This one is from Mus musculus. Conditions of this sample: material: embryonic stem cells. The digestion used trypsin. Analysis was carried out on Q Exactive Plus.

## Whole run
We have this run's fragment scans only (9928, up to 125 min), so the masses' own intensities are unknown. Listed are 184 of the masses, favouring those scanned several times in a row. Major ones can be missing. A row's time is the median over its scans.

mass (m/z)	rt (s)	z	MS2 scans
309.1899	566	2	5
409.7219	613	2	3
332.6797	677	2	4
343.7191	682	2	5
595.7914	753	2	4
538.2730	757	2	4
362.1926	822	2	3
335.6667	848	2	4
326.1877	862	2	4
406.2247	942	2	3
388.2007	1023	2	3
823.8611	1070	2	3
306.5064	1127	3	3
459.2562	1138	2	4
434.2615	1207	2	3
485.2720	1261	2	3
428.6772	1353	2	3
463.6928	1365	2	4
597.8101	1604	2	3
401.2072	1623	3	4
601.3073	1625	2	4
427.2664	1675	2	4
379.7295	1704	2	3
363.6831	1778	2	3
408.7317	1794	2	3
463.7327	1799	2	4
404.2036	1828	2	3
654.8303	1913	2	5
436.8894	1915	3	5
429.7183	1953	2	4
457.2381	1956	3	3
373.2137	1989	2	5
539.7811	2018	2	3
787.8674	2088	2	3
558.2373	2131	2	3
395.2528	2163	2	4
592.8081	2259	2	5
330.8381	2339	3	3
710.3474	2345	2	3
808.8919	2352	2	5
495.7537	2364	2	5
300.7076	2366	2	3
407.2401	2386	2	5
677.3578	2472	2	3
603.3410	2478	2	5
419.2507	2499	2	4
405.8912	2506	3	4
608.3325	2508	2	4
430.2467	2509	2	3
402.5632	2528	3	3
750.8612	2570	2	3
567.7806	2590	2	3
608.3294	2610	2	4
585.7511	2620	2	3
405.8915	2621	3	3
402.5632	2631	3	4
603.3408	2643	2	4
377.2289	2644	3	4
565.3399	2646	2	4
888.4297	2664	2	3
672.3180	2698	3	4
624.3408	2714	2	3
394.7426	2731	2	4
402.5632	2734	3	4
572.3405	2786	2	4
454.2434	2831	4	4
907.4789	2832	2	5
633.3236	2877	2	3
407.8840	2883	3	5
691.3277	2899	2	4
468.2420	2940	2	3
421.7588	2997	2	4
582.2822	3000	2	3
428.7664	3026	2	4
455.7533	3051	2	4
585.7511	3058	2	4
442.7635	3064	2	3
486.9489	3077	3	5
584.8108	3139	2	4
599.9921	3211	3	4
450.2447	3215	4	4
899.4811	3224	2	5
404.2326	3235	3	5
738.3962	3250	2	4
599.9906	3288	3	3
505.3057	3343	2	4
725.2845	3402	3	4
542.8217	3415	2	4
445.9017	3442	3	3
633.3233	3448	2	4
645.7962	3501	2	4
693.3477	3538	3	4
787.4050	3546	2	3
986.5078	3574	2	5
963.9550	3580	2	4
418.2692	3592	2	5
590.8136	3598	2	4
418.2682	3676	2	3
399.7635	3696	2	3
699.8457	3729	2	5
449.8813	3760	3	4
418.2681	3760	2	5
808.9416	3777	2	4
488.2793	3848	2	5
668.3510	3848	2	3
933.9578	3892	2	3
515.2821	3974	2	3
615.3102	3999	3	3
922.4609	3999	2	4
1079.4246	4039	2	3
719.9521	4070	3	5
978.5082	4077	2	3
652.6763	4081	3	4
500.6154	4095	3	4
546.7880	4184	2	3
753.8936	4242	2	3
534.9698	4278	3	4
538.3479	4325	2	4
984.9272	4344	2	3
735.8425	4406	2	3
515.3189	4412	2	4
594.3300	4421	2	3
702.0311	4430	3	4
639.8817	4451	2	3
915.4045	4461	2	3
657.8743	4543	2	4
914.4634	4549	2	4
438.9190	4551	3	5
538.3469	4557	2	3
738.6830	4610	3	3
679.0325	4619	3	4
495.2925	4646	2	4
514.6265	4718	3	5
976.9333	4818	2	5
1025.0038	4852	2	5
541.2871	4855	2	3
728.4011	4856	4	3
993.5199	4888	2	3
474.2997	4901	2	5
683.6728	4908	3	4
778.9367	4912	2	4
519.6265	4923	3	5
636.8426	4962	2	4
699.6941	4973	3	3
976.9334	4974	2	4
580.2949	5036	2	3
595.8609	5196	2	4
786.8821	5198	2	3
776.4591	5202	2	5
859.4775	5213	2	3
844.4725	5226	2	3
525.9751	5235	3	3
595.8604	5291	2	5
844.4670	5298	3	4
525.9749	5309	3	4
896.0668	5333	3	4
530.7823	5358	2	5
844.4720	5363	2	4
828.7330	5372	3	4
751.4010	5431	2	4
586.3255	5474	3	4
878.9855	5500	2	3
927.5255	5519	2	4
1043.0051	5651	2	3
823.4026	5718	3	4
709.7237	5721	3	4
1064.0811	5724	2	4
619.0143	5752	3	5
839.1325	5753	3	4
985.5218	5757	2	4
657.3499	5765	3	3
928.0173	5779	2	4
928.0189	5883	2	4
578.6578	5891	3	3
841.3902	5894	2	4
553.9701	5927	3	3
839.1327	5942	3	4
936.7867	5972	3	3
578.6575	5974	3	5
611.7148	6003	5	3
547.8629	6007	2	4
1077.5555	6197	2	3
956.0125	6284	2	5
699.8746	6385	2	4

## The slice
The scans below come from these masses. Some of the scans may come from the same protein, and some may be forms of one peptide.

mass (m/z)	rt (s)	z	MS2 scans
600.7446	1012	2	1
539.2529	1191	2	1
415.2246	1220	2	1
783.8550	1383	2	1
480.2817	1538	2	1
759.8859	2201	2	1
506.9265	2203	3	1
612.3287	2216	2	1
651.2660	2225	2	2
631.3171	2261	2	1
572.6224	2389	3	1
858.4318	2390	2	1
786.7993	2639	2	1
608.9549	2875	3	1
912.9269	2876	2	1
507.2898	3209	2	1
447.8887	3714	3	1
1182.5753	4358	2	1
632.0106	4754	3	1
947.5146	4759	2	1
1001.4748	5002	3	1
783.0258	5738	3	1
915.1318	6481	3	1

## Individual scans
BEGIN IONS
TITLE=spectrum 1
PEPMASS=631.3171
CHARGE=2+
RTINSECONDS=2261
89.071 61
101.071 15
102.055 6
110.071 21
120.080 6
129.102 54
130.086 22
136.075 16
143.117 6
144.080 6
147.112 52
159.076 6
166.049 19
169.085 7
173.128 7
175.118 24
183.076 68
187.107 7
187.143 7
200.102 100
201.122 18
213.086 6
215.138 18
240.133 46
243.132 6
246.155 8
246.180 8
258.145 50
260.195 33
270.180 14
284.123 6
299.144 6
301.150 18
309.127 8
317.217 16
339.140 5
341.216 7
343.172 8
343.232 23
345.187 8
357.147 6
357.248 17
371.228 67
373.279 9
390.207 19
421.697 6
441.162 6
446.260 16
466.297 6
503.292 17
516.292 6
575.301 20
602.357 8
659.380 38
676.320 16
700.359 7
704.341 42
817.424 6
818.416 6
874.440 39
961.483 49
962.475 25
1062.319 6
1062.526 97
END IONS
Annotation: Imm-Q 101.07; Imm-E 102.06; y1-H2O 129.10; y1-NH3 130.09; y1 147.11; b2-NH3 183.08; b2 200.10; int IE-CO 215.14; int SGI-H2O 240.13; int IE 243.13; y2 246.18; int SGI 258.15; b3-NH3 284.12; b3 301.15; y3 317.22; y4 446.26; y5 575.30; y6 704.34; y7 817.42; y8 874.44; y9 961.48; y10 1062.53
Assignment: AQTSGIEEEAVK, probability 99%
Protein: Protein AF-10 (Mllt10, O54826)

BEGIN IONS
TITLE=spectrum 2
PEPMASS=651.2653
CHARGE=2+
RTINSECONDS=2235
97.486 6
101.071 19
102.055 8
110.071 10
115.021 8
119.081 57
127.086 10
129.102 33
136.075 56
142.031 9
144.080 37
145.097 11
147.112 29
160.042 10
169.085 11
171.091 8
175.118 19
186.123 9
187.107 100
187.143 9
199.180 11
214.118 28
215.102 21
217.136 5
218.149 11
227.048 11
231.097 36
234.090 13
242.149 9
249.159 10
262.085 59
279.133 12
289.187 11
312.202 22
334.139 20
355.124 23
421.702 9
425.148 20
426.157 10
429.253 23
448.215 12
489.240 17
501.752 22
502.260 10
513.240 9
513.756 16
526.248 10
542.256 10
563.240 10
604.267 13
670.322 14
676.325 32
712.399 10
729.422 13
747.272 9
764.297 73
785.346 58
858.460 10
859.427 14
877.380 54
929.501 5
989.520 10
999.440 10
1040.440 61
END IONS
Annotation: Imm-Q 101.07; Imm-E 102.06; Imm-Y 136.08; y1 175.12; a2 234.09; b2 262.09; b3 425.15; y4 489.24; y5 604.27; y6-NH3 747.27; y6 764.30; y7 877.38; y8 1040.44
Assignment: TC[Carbamidomethyl]YIC[Carbamidomethyl]DEQGR, probability 99%
Protein: Protein AF-10 (Mllt10, O54826)

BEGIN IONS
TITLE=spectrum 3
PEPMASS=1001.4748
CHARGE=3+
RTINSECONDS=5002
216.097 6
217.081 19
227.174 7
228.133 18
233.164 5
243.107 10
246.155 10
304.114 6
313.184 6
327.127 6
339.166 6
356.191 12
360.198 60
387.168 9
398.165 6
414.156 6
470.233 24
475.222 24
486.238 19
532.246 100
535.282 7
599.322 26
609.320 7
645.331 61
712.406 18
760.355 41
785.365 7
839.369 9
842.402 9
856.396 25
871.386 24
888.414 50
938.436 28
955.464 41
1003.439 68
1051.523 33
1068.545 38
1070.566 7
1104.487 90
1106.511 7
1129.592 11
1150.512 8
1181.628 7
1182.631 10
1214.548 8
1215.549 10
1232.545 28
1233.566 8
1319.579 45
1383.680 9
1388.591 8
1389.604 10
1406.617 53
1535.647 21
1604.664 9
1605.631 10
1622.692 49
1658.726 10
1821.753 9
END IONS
Annotation: int QS 216.10; int SE 217.08; int LI 227.17; b2 228.13; int NQ 243.11; y2 246.16; int SES 304.11; int IAQ 313.18; b3-NH3 339.17; b3 356.19; y3 360.20; int PSMA 387.17; b4 470.23; y4 475.22; int PSMAV 486.24; y5 532.25; int PSMAVL 599.32; y6 645.33; y7 760.36; b7 785.37; b8-NH3 839.37; b8 856.40; y8-NH3 871.39; y8 888.41; b9-NH3 938.44; b9 955.46; y9 1003.44; b10-NH3 1051.52; b10 1068.55; y10 1104.49; b11 1181.63; y11-H2O 1214.55; y11-H2O M+1 1215.55; y11 1232.55; y12 1319.58; y13-H2O 1388.59; y13-H2O M+1 1389.60; y13 1406.62; y14 1535.65; y15-H2O 1604.66; y15 1622.69
Assignment: LNQNPSMAVLIAQSESSQTDQDLGDNAR, probability 99%
Protein: Protein AF-10 (Mllt10, O54826)

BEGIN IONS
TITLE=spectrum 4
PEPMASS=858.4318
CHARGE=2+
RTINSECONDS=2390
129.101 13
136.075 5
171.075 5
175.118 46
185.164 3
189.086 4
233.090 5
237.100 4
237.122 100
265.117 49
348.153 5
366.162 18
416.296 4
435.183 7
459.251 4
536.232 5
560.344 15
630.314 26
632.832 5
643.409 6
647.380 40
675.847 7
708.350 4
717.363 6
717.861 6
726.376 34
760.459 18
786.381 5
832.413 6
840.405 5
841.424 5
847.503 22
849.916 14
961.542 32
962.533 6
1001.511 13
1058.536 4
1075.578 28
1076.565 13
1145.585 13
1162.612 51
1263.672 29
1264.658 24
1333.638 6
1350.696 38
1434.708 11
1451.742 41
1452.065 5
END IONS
Annotation: Imm-Y 136.08; int TS-H2O 171.08; y1 175.12; int TS 189.09; a2 237.12; b2 265.12; b3-H2O 348.15; b3 366.16; y3 416.30; b4-H2O 435.18; b5-H2O 536.23; y5 560.34; y6 647.38; y13++ 675.85; y14-H2O++ 717.36; y14-NH3++ 717.86; y14++ 726.38; y7 760.46; y8 847.50; prec-NH3++ 849.92; y9 961.54; y10 1075.58; y11-NH3 1145.59; y11 1162.61; y12 1263.67; y13 1350.70; y14-NH3 1434.71; y14 1451.74
Assignment: TYTSTSNNSISGSLKR, probability 99%
Protein: Protein AF-10 (Mllt10, O54826)

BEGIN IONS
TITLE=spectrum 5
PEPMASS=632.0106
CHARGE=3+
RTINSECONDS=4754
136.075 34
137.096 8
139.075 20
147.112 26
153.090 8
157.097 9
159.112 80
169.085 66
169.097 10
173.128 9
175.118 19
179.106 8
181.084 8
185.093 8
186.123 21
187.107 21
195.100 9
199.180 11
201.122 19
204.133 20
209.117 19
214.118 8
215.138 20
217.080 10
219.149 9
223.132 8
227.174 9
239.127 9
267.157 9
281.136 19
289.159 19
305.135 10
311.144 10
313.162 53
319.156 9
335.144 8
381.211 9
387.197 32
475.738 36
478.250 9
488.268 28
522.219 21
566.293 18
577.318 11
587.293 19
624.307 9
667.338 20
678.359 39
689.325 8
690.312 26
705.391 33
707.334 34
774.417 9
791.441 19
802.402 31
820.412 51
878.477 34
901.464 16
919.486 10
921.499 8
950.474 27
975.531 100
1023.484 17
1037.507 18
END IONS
Annotation: y1 147.11; y5++ 289.16; y4 478.25; y9++ 488.27; b5-NH3 522.22; y5 577.32; y6 678.36; b7-H2O 689.33; b7-NH3 690.31; b7 707.33; y7-NH3 774.42; y7 791.44; b8-H2O 802.40; b8 820.41; y8 878.48; b9-H2O 901.46; b9 919.49; y9 975.53
Assignment: QPEPSPALVPSLTVTTEK, probability 99%
Protein: Protein AF-10 (Mllt10, O54826)

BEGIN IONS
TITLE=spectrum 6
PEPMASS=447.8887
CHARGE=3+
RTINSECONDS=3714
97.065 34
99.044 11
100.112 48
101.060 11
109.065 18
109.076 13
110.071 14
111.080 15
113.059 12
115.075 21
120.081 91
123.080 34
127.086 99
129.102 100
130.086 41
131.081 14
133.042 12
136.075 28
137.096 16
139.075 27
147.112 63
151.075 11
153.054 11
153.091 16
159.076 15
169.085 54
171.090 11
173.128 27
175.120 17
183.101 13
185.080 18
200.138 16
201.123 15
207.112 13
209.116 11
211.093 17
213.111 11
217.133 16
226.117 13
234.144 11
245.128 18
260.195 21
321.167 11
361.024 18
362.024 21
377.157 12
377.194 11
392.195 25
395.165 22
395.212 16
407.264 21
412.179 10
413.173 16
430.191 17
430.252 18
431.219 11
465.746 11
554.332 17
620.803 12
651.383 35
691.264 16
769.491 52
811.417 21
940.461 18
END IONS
Annotation: Imm-F 120.08; y1-H2O 129.10; y1-NH3 130.09; a2 131.08; Imm-C(cam) 133.04; y1 147.11; b2 159.08; y2 260.20; int PFF 392.20; y3 407.26; int GDKE 430.19; y4 554.33; y10++ 620.80; y5 651.38; b6 691.26; y6 811.42; y7 940.46
Assignment: TGDKEC[Carbamidomethyl]PFFIK, probability 99%
Protein: Retinitis pigmentosa 9 protein homolog (rp9, P97762)

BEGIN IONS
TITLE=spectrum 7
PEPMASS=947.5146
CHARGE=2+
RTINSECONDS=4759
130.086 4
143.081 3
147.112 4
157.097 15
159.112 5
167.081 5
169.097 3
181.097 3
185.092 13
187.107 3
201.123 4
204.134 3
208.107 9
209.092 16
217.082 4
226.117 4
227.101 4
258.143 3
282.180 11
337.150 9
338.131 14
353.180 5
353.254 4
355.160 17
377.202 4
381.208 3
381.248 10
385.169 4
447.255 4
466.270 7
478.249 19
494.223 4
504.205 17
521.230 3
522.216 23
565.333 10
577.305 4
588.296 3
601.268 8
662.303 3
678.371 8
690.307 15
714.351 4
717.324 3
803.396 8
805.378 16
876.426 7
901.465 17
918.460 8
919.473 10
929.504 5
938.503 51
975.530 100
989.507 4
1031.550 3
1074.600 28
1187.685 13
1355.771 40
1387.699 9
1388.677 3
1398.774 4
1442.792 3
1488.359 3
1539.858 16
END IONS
The same neutral mass as scan 5, in a different charge state and at about the same time. Recurring here: that scan's y1, y4, y6 and y9.
Annotation: y1-NH3 130.09; y1 147.11; int PS-CO 157.10; int PS-H2O 167.08; int PA 169.10; int PS 185.09; int SL 201.12; b2-H2O 208.11; b2-NH3 209.09; b2 226.12; int PE 227.10; y2-H2O 258.14; int PAL 282.18; b3-H2O 337.15; b3-NH3 338.13; int PSPA 353.18; b3 355.16; y3 377.20; int PALV 381.25; y4 478.25; b5-H2O 521.23; b5-NH3 522.22; int PSPALV 565.33; y6 678.37; b7-NH3 690.31; b8-NH3 803.40; b9-H2O 901.47; prec-H2O++ 938.50; y9 975.53; y10 1074.60; y11 1187.69; y13 1355.77; y14 1442.79; y15 1539.86
Assignment: QPEPSPALVPSLTVTTEK, probability 99%
Protein: Protein AF-10 (Mllt10, O54826)

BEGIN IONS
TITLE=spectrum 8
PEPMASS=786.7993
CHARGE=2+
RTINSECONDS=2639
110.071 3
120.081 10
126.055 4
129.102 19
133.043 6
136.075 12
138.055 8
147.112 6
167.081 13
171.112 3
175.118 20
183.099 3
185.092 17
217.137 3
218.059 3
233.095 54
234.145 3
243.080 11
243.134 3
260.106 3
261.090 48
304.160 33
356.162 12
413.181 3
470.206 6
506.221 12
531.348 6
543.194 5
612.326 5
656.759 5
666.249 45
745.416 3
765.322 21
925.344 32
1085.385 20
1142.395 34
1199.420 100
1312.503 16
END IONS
Annotation: Imm-C(cam) 133.04; int IG 171.11; y1 175.12; int GC[Carbamidomethyl] 218.06; a2 233.10; b2-H2O 243.08; int C[Carbamidomethyl]V 260.11; b2 261.09; y2 304.16; b3-H2O 356.16; b4-H2O 413.18; b5-H2O 470.21; y4 506.22; y8++ 543.19; y11++ 656.76; y5 666.25; y6 765.32; y7 925.34; y8 1085.39; y9 1142.40; y10 1199.42; y11 1312.50
Assignment: EMIGGC[Carbamidomethyl]C[Carbamidomethyl]VC[Carbamidomethyl]SDER, probability 99%
Protein: Protein AF-10 (Mllt10, O54826)

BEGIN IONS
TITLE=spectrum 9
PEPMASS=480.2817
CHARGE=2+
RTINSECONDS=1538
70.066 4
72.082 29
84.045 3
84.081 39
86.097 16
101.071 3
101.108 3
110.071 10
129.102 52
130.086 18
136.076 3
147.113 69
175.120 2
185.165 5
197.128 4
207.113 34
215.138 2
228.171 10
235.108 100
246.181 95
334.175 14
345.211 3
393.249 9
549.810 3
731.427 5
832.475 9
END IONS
Annotation: nothing assigned
Assignment: no confident match

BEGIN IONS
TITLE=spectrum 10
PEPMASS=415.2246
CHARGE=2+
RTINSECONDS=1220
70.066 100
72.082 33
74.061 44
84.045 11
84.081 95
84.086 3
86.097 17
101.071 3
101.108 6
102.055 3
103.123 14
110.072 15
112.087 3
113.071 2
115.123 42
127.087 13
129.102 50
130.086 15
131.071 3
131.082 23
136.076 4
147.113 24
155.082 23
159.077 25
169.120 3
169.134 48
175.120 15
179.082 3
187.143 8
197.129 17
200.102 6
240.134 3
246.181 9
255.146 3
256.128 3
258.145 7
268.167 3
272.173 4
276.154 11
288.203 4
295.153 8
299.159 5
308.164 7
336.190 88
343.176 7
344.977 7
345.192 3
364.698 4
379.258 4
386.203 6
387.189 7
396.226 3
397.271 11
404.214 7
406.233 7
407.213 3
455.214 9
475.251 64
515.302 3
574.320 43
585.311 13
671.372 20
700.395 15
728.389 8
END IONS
Annotation: Imm-P 70.07; Imm-V 72.08; a1 74.06; Imm-E-H2O 84.05; Imm-K-NH3 84.08; Imm-Q 101.07; Imm-K 101.11; Imm-E 102.06; int GP-CO 127.09; y1-H2O 129.10; y1-NH3 130.09; a2 131.08; y1 147.11; int GP 155.08; b2 159.08; int PV-CO 169.13; int PV 197.13; int AQ 200.10; b3 256.13; y2-H2O 258.15; int PVA 268.17; y2 276.15; y6++ 336.19; y7++ 364.70; y3-H2O 386.20; y3-NH3 387.19; int PVAQ 396.23; y3 404.21; y4 475.25; y5 574.32; y6 671.37; y7 728.39
Assignment: TGPVAQEK, probability 99%
Protein: Protein AF-10 (Mllt10, O54826)

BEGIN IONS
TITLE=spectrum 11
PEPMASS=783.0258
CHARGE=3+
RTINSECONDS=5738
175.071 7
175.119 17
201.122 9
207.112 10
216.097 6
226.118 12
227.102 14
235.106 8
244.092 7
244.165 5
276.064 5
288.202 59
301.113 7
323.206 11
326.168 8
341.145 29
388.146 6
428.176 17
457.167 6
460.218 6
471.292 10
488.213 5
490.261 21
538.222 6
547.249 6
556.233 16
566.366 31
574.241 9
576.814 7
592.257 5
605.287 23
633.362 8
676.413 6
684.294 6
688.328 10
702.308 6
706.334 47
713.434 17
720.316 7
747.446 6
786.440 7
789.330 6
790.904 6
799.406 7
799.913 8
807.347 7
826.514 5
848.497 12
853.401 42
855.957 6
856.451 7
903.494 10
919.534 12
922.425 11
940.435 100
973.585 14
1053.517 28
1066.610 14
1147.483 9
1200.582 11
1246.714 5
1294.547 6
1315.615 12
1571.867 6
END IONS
Annotation: b2 175.07; y1 175.12; int LS 201.12; int SF-CO 207.11; int QS 216.10; int PQ 226.12; int SF 235.11; b3-H2O 244.09; y2 288.20; b4-H2O 301.11; int PQD 341.15; b5-H2O 388.15; int SPQD 428.18; int PQDF 488.21; y4 490.26; b7-H2O 574.24; b7 592.26; y5 605.29; y6-H2O 688.33; b8-H2O 702.31; y6 706.33; b8 720.32; b9-H2O 789.33; b9 807.35; y7 853.40; y8-H2O 922.43; y8 940.44; y9 1053.52; b12 1147.48; y10 1200.58; b13 1294.55; y11 1315.62
Assignment: SSSGSSVQSPQDFLSFTDSDLR, probability 99%
Protein: Protein AF-10 (Mllt10, O54826)

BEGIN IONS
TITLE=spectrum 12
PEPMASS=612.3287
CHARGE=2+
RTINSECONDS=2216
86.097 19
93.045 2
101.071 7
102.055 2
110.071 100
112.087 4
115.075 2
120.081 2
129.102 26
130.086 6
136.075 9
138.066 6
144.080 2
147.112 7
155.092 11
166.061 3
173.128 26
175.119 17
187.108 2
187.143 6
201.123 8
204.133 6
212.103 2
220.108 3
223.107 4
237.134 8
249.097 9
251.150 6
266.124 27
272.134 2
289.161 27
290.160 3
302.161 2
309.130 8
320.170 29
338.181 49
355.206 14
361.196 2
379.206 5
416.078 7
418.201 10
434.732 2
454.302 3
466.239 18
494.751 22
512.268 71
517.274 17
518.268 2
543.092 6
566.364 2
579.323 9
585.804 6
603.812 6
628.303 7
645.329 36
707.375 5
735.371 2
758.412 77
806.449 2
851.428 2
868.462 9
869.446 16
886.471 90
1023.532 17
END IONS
Annotation: Imm-L/I 86.10; Imm-Q 101.07; Imm-E 102.06; Imm-H 110.07; Imm-R-NH3 112.09; a2 173.13; y1 175.12; b2 201.12; int LH 251.15; int HQ 266.12; y2-NH3 272.13; y2 289.16; b3-H2O 320.17; b3 338.18; int LHQ 379.21; y3 418.20; y7-H2O++ 434.73; b4 466.24; y8++ 512.27; y4 517.27; b5 579.32; prec-NH3++ 603.81; y5-NH3 628.30; y5 645.33; b6 707.38; y6 758.41; b7 806.45; y7-H2O 868.46; y7-NH3 869.45; y7 886.47; y8 1023.53
Assignment: SLHQLQVENR, probability 99%
Protein: Protein AF-10 (Mllt10, O54826)

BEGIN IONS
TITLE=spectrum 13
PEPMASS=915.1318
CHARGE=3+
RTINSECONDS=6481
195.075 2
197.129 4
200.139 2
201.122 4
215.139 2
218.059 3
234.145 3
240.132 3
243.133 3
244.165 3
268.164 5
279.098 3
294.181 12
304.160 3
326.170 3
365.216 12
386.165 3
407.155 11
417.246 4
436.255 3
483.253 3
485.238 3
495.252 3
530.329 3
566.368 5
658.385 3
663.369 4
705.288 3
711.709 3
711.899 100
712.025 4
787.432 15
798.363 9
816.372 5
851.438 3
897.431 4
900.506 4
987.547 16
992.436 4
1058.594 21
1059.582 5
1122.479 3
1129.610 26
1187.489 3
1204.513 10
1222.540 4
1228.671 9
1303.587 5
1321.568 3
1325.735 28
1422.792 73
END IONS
Annotation: int VP 197.13; int SL 201.12; int LE-CO 215.14; int LE 243.13; int PVA 268.16; b2 279.10; int VPP 294.18; y2 304.16; int PPVA 365.22; int PSNS 386.17; b3 407.16; y3 417.25; int PPVAA 436.26; y4 530.33; y5 658.39; y12++ 663.37; b6 705.29; y13++ 711.90; y6 787.43; y7 900.51; y8 987.55; b9 992.44; y9 1058.59; y10 1129.61; b11-H2O 1204.51; b11 1222.54; y11 1228.67; b12-H2O 1303.59; b12 1321.57; y12 1325.74; y13 1422.79
Assignment: YDQPSNSSLETVPPVAASIEQLLER, probability 99%
Protein: Protein AF-10 (Mllt10, O54826)

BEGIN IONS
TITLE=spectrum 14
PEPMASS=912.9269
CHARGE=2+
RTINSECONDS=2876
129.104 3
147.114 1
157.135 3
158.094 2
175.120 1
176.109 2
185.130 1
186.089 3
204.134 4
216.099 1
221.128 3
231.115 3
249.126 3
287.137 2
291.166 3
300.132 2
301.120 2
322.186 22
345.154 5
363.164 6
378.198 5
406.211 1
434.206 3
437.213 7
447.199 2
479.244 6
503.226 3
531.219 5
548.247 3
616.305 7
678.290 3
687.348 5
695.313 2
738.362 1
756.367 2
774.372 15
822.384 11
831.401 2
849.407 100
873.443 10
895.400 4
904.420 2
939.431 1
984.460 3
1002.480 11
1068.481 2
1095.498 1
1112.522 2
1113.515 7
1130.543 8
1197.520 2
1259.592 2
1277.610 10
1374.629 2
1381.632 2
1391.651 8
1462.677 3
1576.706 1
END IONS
Annotation: y1-H2O 129.10; y1 147.11; y2 204.13; int TN 216.10; a2 221.13; b2-H2O 231.12; b2 249.13; int TNA 287.14; y3 291.17; int NAN 300.13; b3-H2O 345.15; b3 363.16; y4 378.20; a4 406.21; b4 434.21; int NANF 447.20; y5 479.24; b5-NH3 531.22; b5 548.25; y6 616.31; b6-NH3 678.29; y7 687.35; b6 695.31; y8-H2O 756.37; y8 774.37; y9 873.44; prec-NH3++ 904.42; y10-H2O 984.46; y10 1002.48; y11-H2O 1112.52; y11-NH3 1113.52; y11 1130.54; y12-H2O 1259.59; y12 1277.61; y13-NH3 1374.63; y13 1391.65; y14 1462.68
Assignment: FTNANFQEVSAHTSSGK, probability 99%
Protein: Protein AF-10 (Mllt10, O54826)

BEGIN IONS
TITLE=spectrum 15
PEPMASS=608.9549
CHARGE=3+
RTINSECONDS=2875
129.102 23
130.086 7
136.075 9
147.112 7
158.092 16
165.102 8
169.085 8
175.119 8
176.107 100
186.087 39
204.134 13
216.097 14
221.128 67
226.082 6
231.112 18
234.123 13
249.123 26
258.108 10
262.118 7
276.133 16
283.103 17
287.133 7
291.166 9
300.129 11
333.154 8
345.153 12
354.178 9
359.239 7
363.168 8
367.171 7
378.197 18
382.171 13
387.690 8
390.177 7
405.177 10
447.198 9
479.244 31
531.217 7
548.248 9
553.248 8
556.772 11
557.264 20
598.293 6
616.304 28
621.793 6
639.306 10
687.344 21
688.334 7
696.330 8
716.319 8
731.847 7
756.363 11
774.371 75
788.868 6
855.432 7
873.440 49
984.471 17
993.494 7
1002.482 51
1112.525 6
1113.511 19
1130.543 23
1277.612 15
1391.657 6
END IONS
Same neutral mass as scan 14, at another charge and at about the same time. Shared peaks include scan 14's y6, y7, y8, y9, y10, y11, y12 and y13.
Annotation: y1-H2O 129.10; y1-NH3 130.09; y1 147.11; int NA-CO 158.09; int NA 186.09; y2 204.13; int TN 216.10; a2 221.13; b2-H2O 231.11; int NF-CO 234.12; b2 249.12; int QE 258.11; int NF 262.12; int FQ 276.13; int TNA 287.13; y3 291.17; int NAN 300.13; int ANF 333.15; b3-H2O 345.15; b3 363.17; y4 378.20; y8++ 387.69; int NFQ 390.18; int FQE 405.18; int NANF 447.20; y5 479.24; b5-NH3 531.22; b5 548.25; y11-H2O++ 556.77; y11-NH3++ 557.26; y6-H2O 598.29; y6 616.30; y12++ 639.31; y7 687.34; y13++ 696.33; y14++ 731.85; y8-H2O 756.36; y8 774.37; y15++ 788.87; y9-H2O 855.43; y9 873.44; y10-H2O 984.47; y10 1002.48; y11-H2O 1112.53; y11-NH3 1113.51; y11 1130.54; y12 1277.61; y13 1391.66
Assignment: FTNANFQEVSAHTSSGK, probability 99%
Protein: Protein AF-10 (Mllt10, O54826)

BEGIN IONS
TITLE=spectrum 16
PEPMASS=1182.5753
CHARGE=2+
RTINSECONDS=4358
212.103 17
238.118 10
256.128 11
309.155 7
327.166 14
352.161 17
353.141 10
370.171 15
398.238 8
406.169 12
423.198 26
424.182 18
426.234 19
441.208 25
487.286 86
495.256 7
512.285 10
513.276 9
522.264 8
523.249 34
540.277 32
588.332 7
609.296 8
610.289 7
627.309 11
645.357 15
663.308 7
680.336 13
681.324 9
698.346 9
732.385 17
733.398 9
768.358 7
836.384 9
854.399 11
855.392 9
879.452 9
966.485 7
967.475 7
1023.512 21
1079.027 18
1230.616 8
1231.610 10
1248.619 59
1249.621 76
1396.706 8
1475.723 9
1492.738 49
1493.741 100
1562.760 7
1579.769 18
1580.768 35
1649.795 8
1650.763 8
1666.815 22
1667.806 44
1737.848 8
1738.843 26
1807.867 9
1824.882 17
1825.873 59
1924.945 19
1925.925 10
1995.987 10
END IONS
Annotation: b2 212.10; int PGT-H2O 238.12; int PGT 256.13; int PGTA 327.17; b4-H2O 352.16; b4-NH3 353.14; b4 370.17; b5-H2O 423.20; b5-NH3 424.18; int PGTAV 426.23; b5 441.21; y5 487.29; a6 512.29; b6-H2O 522.26; b6-NH3 523.25; b6 540.28; y6 588.33; b7-H2O 609.30; b7-NH3 610.29; b7 627.31; y7 645.36; b8-H2O 680.34; b8-NH3 681.32; b8 698.35; y8 732.39; b9-NH3 768.36; b10-H2O 854.40; b10-NH3 855.39; y9 879.45; y10 966.49; y11 1023.51; y13-H2O 1230.62; y13-H2O M+1 1231.61; y13 1248.62; y13 M+1 1249.62; y15-NH3 1475.72; y15 1492.74; y16-NH3 1562.76; y16 1579.77; y17-NH3 1649.80; y17 1666.82; y17 M+1 1667.81; y18 1737.85; y19 1824.88
Assignment: NPGTAVSASSPFPQGSFSGTPGSVK, probability 99%
Protein: Protein AF-10 (Mllt10, O54826)

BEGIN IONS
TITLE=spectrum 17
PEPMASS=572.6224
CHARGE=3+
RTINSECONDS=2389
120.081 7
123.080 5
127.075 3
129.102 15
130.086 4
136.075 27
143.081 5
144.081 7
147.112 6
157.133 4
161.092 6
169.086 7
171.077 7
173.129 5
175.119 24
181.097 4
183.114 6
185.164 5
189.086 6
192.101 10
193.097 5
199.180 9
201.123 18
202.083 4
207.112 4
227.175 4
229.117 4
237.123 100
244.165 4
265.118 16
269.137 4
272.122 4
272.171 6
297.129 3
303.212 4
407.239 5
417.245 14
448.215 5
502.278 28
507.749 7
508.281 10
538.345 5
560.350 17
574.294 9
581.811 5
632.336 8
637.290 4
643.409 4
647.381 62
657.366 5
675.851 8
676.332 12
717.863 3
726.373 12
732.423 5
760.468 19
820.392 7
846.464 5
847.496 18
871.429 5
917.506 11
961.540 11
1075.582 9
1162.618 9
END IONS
The same neutral mass as scan 4, at another charge and at about the same time. Recurring here: that scan's y6, y7, y8, y9, y10, y11, y13++ and y14++.
Annotation: Imm-Y 136.08; int TS-CO 161.09; int TS-H2O 171.08; int SI-CO 173.13; y1 175.12; int SI-H2O 183.11; int TS 189.09; int SI 201.12; int SN 202.08; a2 237.12; b2 265.12; y2 303.21; y5 560.35; y11++ 581.81; y12++ 632.34; y6 647.38; y13++ 675.85; y14-NH3++ 717.86; y14++ 726.37; y7 760.47; y8 847.50; y9 961.54; y10 1075.58; y11 1162.62
Assignment: TYTSTSNNSISGSLKR, probability 99%
Protein: Protein AF-10 (Mllt10, O54826)

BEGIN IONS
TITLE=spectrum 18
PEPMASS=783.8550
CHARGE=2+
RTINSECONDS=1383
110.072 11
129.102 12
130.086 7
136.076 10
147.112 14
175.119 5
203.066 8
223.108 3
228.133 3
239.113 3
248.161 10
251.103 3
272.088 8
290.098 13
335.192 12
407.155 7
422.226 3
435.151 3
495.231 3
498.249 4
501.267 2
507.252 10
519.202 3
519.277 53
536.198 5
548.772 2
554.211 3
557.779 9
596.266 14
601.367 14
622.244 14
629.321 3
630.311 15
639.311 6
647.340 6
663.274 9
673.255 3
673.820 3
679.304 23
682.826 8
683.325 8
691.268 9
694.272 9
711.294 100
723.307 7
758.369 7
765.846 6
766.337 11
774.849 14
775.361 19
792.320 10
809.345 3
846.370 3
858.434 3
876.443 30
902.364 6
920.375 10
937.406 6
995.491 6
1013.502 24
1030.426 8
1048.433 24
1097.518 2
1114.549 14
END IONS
Annotation: Imm-H 110.07; y1-H2O 129.10; y1-NH3 130.09; Imm-Y 136.08; y1 147.11; b2 203.07; int SY-CO 223.11; int TH 239.11; y2 248.16; int SY 251.10; b3-H2O 272.09; b3 290.10; y3 335.19; y4 422.23; b4-H2O 435.15; int HTQQ 495.23; y9-H2O++ 498.25; y5-H2O 501.27; y9++ 507.25; y5 519.28; b5-H2O 536.20; y10-H2O++ 548.77; b5 554.21; y10++ 557.78; y6-H2O 629.32; y6-NH3 630.31; y11++ 639.31; y6 647.34; a6 663.27; b6-H2O 673.26; y12-H2O++ 673.82; y12++ 682.83; y12++ M+1 683.33; b6 691.27; y7-NH3 758.37; prec-H2O++ 774.85; b7 792.32; y8-H2O 858.43; y8 876.44; b8-H2O 902.36; b8 920.38; y9-H2O 995.49; y9 1013.50; b9-H2O 1030.43; b9 1048.43; y10-NH3 1097.52; y10 1114.55
Assignment: SDSYTHTQQPSSTK, probability 99%
Protein: Protein AF-10 (Mllt10, O54826)

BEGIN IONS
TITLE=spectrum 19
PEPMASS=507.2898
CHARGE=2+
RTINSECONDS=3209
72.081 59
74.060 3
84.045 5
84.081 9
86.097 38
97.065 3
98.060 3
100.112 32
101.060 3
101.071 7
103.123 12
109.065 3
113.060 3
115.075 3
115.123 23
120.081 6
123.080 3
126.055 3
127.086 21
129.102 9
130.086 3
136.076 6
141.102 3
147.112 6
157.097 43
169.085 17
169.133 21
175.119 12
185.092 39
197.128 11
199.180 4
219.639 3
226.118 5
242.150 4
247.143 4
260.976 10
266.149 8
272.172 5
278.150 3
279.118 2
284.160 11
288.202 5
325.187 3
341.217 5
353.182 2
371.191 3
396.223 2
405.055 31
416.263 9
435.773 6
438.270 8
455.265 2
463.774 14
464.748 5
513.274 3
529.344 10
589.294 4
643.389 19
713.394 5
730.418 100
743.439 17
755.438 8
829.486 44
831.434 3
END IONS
Annotation: Imm-V 72.08; Imm-Q-NH3 84.05; Imm-L/I 86.10; Imm-Q 101.07; a2 157.10; int PV-CO 169.13; y1 175.12; b2 185.09; int PV 197.13; int LQ 242.15; b3-H2O 266.15; b3 284.16; y2 288.20; b4-H2O 353.18; b4 371.19; y3 416.26; y8-NH3++ 455.27; y8++ 463.77; y4 529.34; y5 643.39; y6-NH3 713.39; y6 730.42; y7 829.49
Assignment: SPVSNLQLR, probability 99%
Protein: Protein AF-10 (Mllt10, O54826)

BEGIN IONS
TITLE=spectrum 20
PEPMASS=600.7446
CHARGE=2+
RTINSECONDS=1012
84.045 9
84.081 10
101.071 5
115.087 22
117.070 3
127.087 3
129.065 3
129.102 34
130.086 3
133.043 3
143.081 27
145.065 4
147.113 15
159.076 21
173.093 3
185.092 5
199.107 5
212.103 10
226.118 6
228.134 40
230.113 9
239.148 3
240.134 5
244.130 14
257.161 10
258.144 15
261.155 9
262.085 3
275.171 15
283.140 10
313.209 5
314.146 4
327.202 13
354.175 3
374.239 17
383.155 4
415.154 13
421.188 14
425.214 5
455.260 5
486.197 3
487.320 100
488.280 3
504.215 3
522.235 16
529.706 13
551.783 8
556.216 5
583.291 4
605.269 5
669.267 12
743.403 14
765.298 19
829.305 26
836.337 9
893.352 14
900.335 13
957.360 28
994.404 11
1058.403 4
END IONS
Annotation: Imm-K-NH3 84.08; a2 115.09; y1-H2O 129.10; y1-NH3 130.09; Imm-C(cam) 133.04; b2 143.08; y1 147.11; int ATG-H2O 212.10; b3-H2O 226.12; int ATG 230.11; b3 244.13; y2 261.16; b4-H2O 283.14; b5-H2O 354.18; y6-CH4SO++ 383.16; y6++ 415.15; y3 421.19; y4 522.24; y9++ 529.71; y10-H2O++ 556.22; y5-CH4SO 605.27; y5 669.27; y6-CH4SO 765.30; y6 829.31; y7-CH4SO 836.34; y7 900.34; y8 957.36; y9-CH4SO 994.40; y9 1058.40
Assignment: AATGAC[Carbamidomethyl]M[Oxidation]TC[Carbamidomethyl]NK, probability 99%
Protein: Protein AF-10 (Mllt10, O54826)

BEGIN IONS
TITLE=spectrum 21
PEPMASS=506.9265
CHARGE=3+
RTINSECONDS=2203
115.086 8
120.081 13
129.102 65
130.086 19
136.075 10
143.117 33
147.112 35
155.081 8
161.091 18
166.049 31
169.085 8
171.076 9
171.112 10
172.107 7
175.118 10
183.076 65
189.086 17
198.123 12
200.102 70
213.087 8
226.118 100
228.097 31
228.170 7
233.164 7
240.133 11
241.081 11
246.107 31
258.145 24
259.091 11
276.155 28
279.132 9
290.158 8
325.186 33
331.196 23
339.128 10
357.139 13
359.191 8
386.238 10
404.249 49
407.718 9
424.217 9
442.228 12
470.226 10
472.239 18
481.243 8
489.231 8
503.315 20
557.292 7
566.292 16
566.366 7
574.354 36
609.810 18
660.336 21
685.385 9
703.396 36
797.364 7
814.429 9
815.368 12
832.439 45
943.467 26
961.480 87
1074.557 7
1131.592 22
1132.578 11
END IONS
Compared with scan 1, the neutral mass is about 257.14 Da heavier. Shared peaks include that scan's b2 and y1. Moved by the same mass: scan 1's y2 to 503.32 (y4 here), y3 to 574.35 (y5 here), y4 to 703.40 (y6 here), y5 to 832.44 (y7 here), y6 to 961.48 (y8 here).
Annotation: y1-H2O 129.10; y1-NH3 130.09; int GI-CO 143.12; y1 147.11; int TS-CO 161.09; int TS-H2O 171.08; int GI 171.11; a2 172.11; b2-NH3 183.08; int TS 189.09; b2 200.10; int TSG-H2O 228.10; int VK 228.17; int EE-H2O 241.08; int TSG 246.11; y2-H2O 258.15; int EE 259.09; y2 276.16; int TSGI 359.19; y3-H2O 386.24; y3 404.25; y7-H2O++ 407.72; y8-H2O++ 472.24; y8++ 481.24; y4 503.32; y10-H2O++ 557.29; y10++ 566.29; y5 574.35; y11++ 609.81; y12++ 660.34; y6-H2O 685.39; y6 703.40; y7-H2O 814.43; y7 832.44; y8-H2O 943.47; y8 961.48; y9 1074.56; y10 1131.59
Assignment: AQTSGIEEEAVKEK, probability 99%
Protein: Protein AF-10 (Mllt10, O54826)

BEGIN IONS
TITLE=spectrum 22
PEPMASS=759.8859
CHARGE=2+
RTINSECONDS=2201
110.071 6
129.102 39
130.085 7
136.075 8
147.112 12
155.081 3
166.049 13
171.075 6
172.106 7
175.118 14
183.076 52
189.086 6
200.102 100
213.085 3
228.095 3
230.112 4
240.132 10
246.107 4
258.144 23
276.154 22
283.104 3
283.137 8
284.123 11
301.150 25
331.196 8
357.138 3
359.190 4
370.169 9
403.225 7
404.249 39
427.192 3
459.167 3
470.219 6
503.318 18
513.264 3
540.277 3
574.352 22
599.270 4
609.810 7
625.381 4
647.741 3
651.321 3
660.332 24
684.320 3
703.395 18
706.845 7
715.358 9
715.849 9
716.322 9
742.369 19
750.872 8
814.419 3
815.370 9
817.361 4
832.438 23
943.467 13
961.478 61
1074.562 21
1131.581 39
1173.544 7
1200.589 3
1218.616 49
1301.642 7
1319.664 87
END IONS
The same neutral mass as scan 21, at another charge and at about the same time. Recurring here: that scan's y5, y6, y7, y8, y9, y10, y11++ and y12++.
Annotation: y1-H2O 129.10; y1-NH3 130.09; y1 147.11; int TS-H2O 171.08; a2 172.11; b2-NH3 183.08; int TS 189.09; b2 200.10; int TSG-H2O 228.10; int QT 230.11; int TSG 246.11; y2-H2O 258.14; y2 276.15; b3-H2O 283.14; b3-NH3 284.12; b3 301.15; int TSGI 359.19; b4-H2O 370.17; y3 404.25; b5-H2O 427.19; int EEEA 459.17; y4 503.32; b6-H2O 540.28; y5 574.35; y11++ 609.81; y12++ 660.33; y6 703.40; y13-H2O++ 715.36; y13-NH3++ 715.85; prec-H2O++ 750.87; y7 832.44; y8-H2O 943.47; y8 961.48; y9 1074.56; y10 1131.58; y11 1218.62; y12-H2O 1301.64; y12 1319.66
Assignment: AQTSGIEEEAVKEK, probability 99%
Protein: Protein AF-10 (Mllt10, O54826)

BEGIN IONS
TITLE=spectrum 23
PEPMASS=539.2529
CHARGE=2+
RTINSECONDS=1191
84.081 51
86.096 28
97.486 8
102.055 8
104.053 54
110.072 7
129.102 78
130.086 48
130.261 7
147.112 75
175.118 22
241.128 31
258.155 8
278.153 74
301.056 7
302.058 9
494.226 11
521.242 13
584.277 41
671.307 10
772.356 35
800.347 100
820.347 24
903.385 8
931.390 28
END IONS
Annotation: Imm-K-NH3 84.08; Imm-E 102.06; Imm-M 104.05; y1-H2O 129.10; y1-NH3 130.09; y1 147.11; b2-NH3 241.13; b2 258.16; y2 278.15; y4 494.23; b5 584.28; b6 671.31; a7 772.36; b7 800.35; y7 820.35; b8 931.39
Assignment: TRPNDSEMK, probability 99%
Protein: Myb-binding protein 1A (Mybbp1a, Q7TPV4)

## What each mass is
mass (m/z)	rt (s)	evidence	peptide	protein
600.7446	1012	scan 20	AATGAC[Carbamidomethyl]M[Oxidation]TC[Carbamidomethyl]NK	Mllt10
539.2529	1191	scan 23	TRPNDSEMK	Mybbp1a
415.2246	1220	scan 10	TGPVAQEK	Mllt10
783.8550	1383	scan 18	SDSYTHTQQPSSTK	Mllt10
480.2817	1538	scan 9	not assigned	-
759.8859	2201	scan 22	AQTSGIEEEAVKEK	Mllt10
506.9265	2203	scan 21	AQTSGIEEEAVKEK	Mllt10
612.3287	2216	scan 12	SLHQLQVENR	Mllt10
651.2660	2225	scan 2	TC[Carbamidomethyl]YIC[Carbamidomethyl]DEQGR	Mllt10
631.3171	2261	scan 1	AQTSGIEEEAVK	Mllt10
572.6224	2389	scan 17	TYTSTSNNSISGSLKR	Mllt10
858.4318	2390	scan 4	TYTSTSNNSISGSLKR	Mllt10
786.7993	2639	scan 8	EMIGGC[Carbamidomethyl]C[Carbamidomethyl]VC[Carbamidomethyl]SDER	Mllt10
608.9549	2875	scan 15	FTNANFQEVSAHTSSGK	Mllt10
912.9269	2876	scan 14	FTNANFQEVSAHTSSGK	Mllt10
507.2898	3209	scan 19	SPVSNLQLR	Mllt10
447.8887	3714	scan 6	TGDKEC[Carbamidomethyl]PFFIK	rp9
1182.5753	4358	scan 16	NPGTAVSASSPFPQGSFSGTPGSVK	Mllt10
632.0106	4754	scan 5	QPEPSPALVPSLTVTTEK	Mllt10
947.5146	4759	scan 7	QPEPSPALVPSLTVTTEK	Mllt10
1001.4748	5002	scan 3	LNQNPSMAVLIAQSESSQTDQDLGDNAR	Mllt10
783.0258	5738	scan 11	SSSGSSVQSPQDFLSFTDSDLR	Mllt10
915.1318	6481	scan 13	YDQPSNSSLETVPPVAASIEQLLER	Mllt10

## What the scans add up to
- Scans 1, 2, 3, 4, 5, 7, 8, 10, 11, 12, 13, 14, 15, 16, 17, 18, 19, 20, 21 and 22: 16 peptides of Protein AF-10 (Mllt10, O54826). These scans cover residues 20-32, 136-145, 149-159, 248-281, 289-305, 337-397, 453-466, 647-674, 691-724, 748-757 and 1060-1067 of its 1068 residues.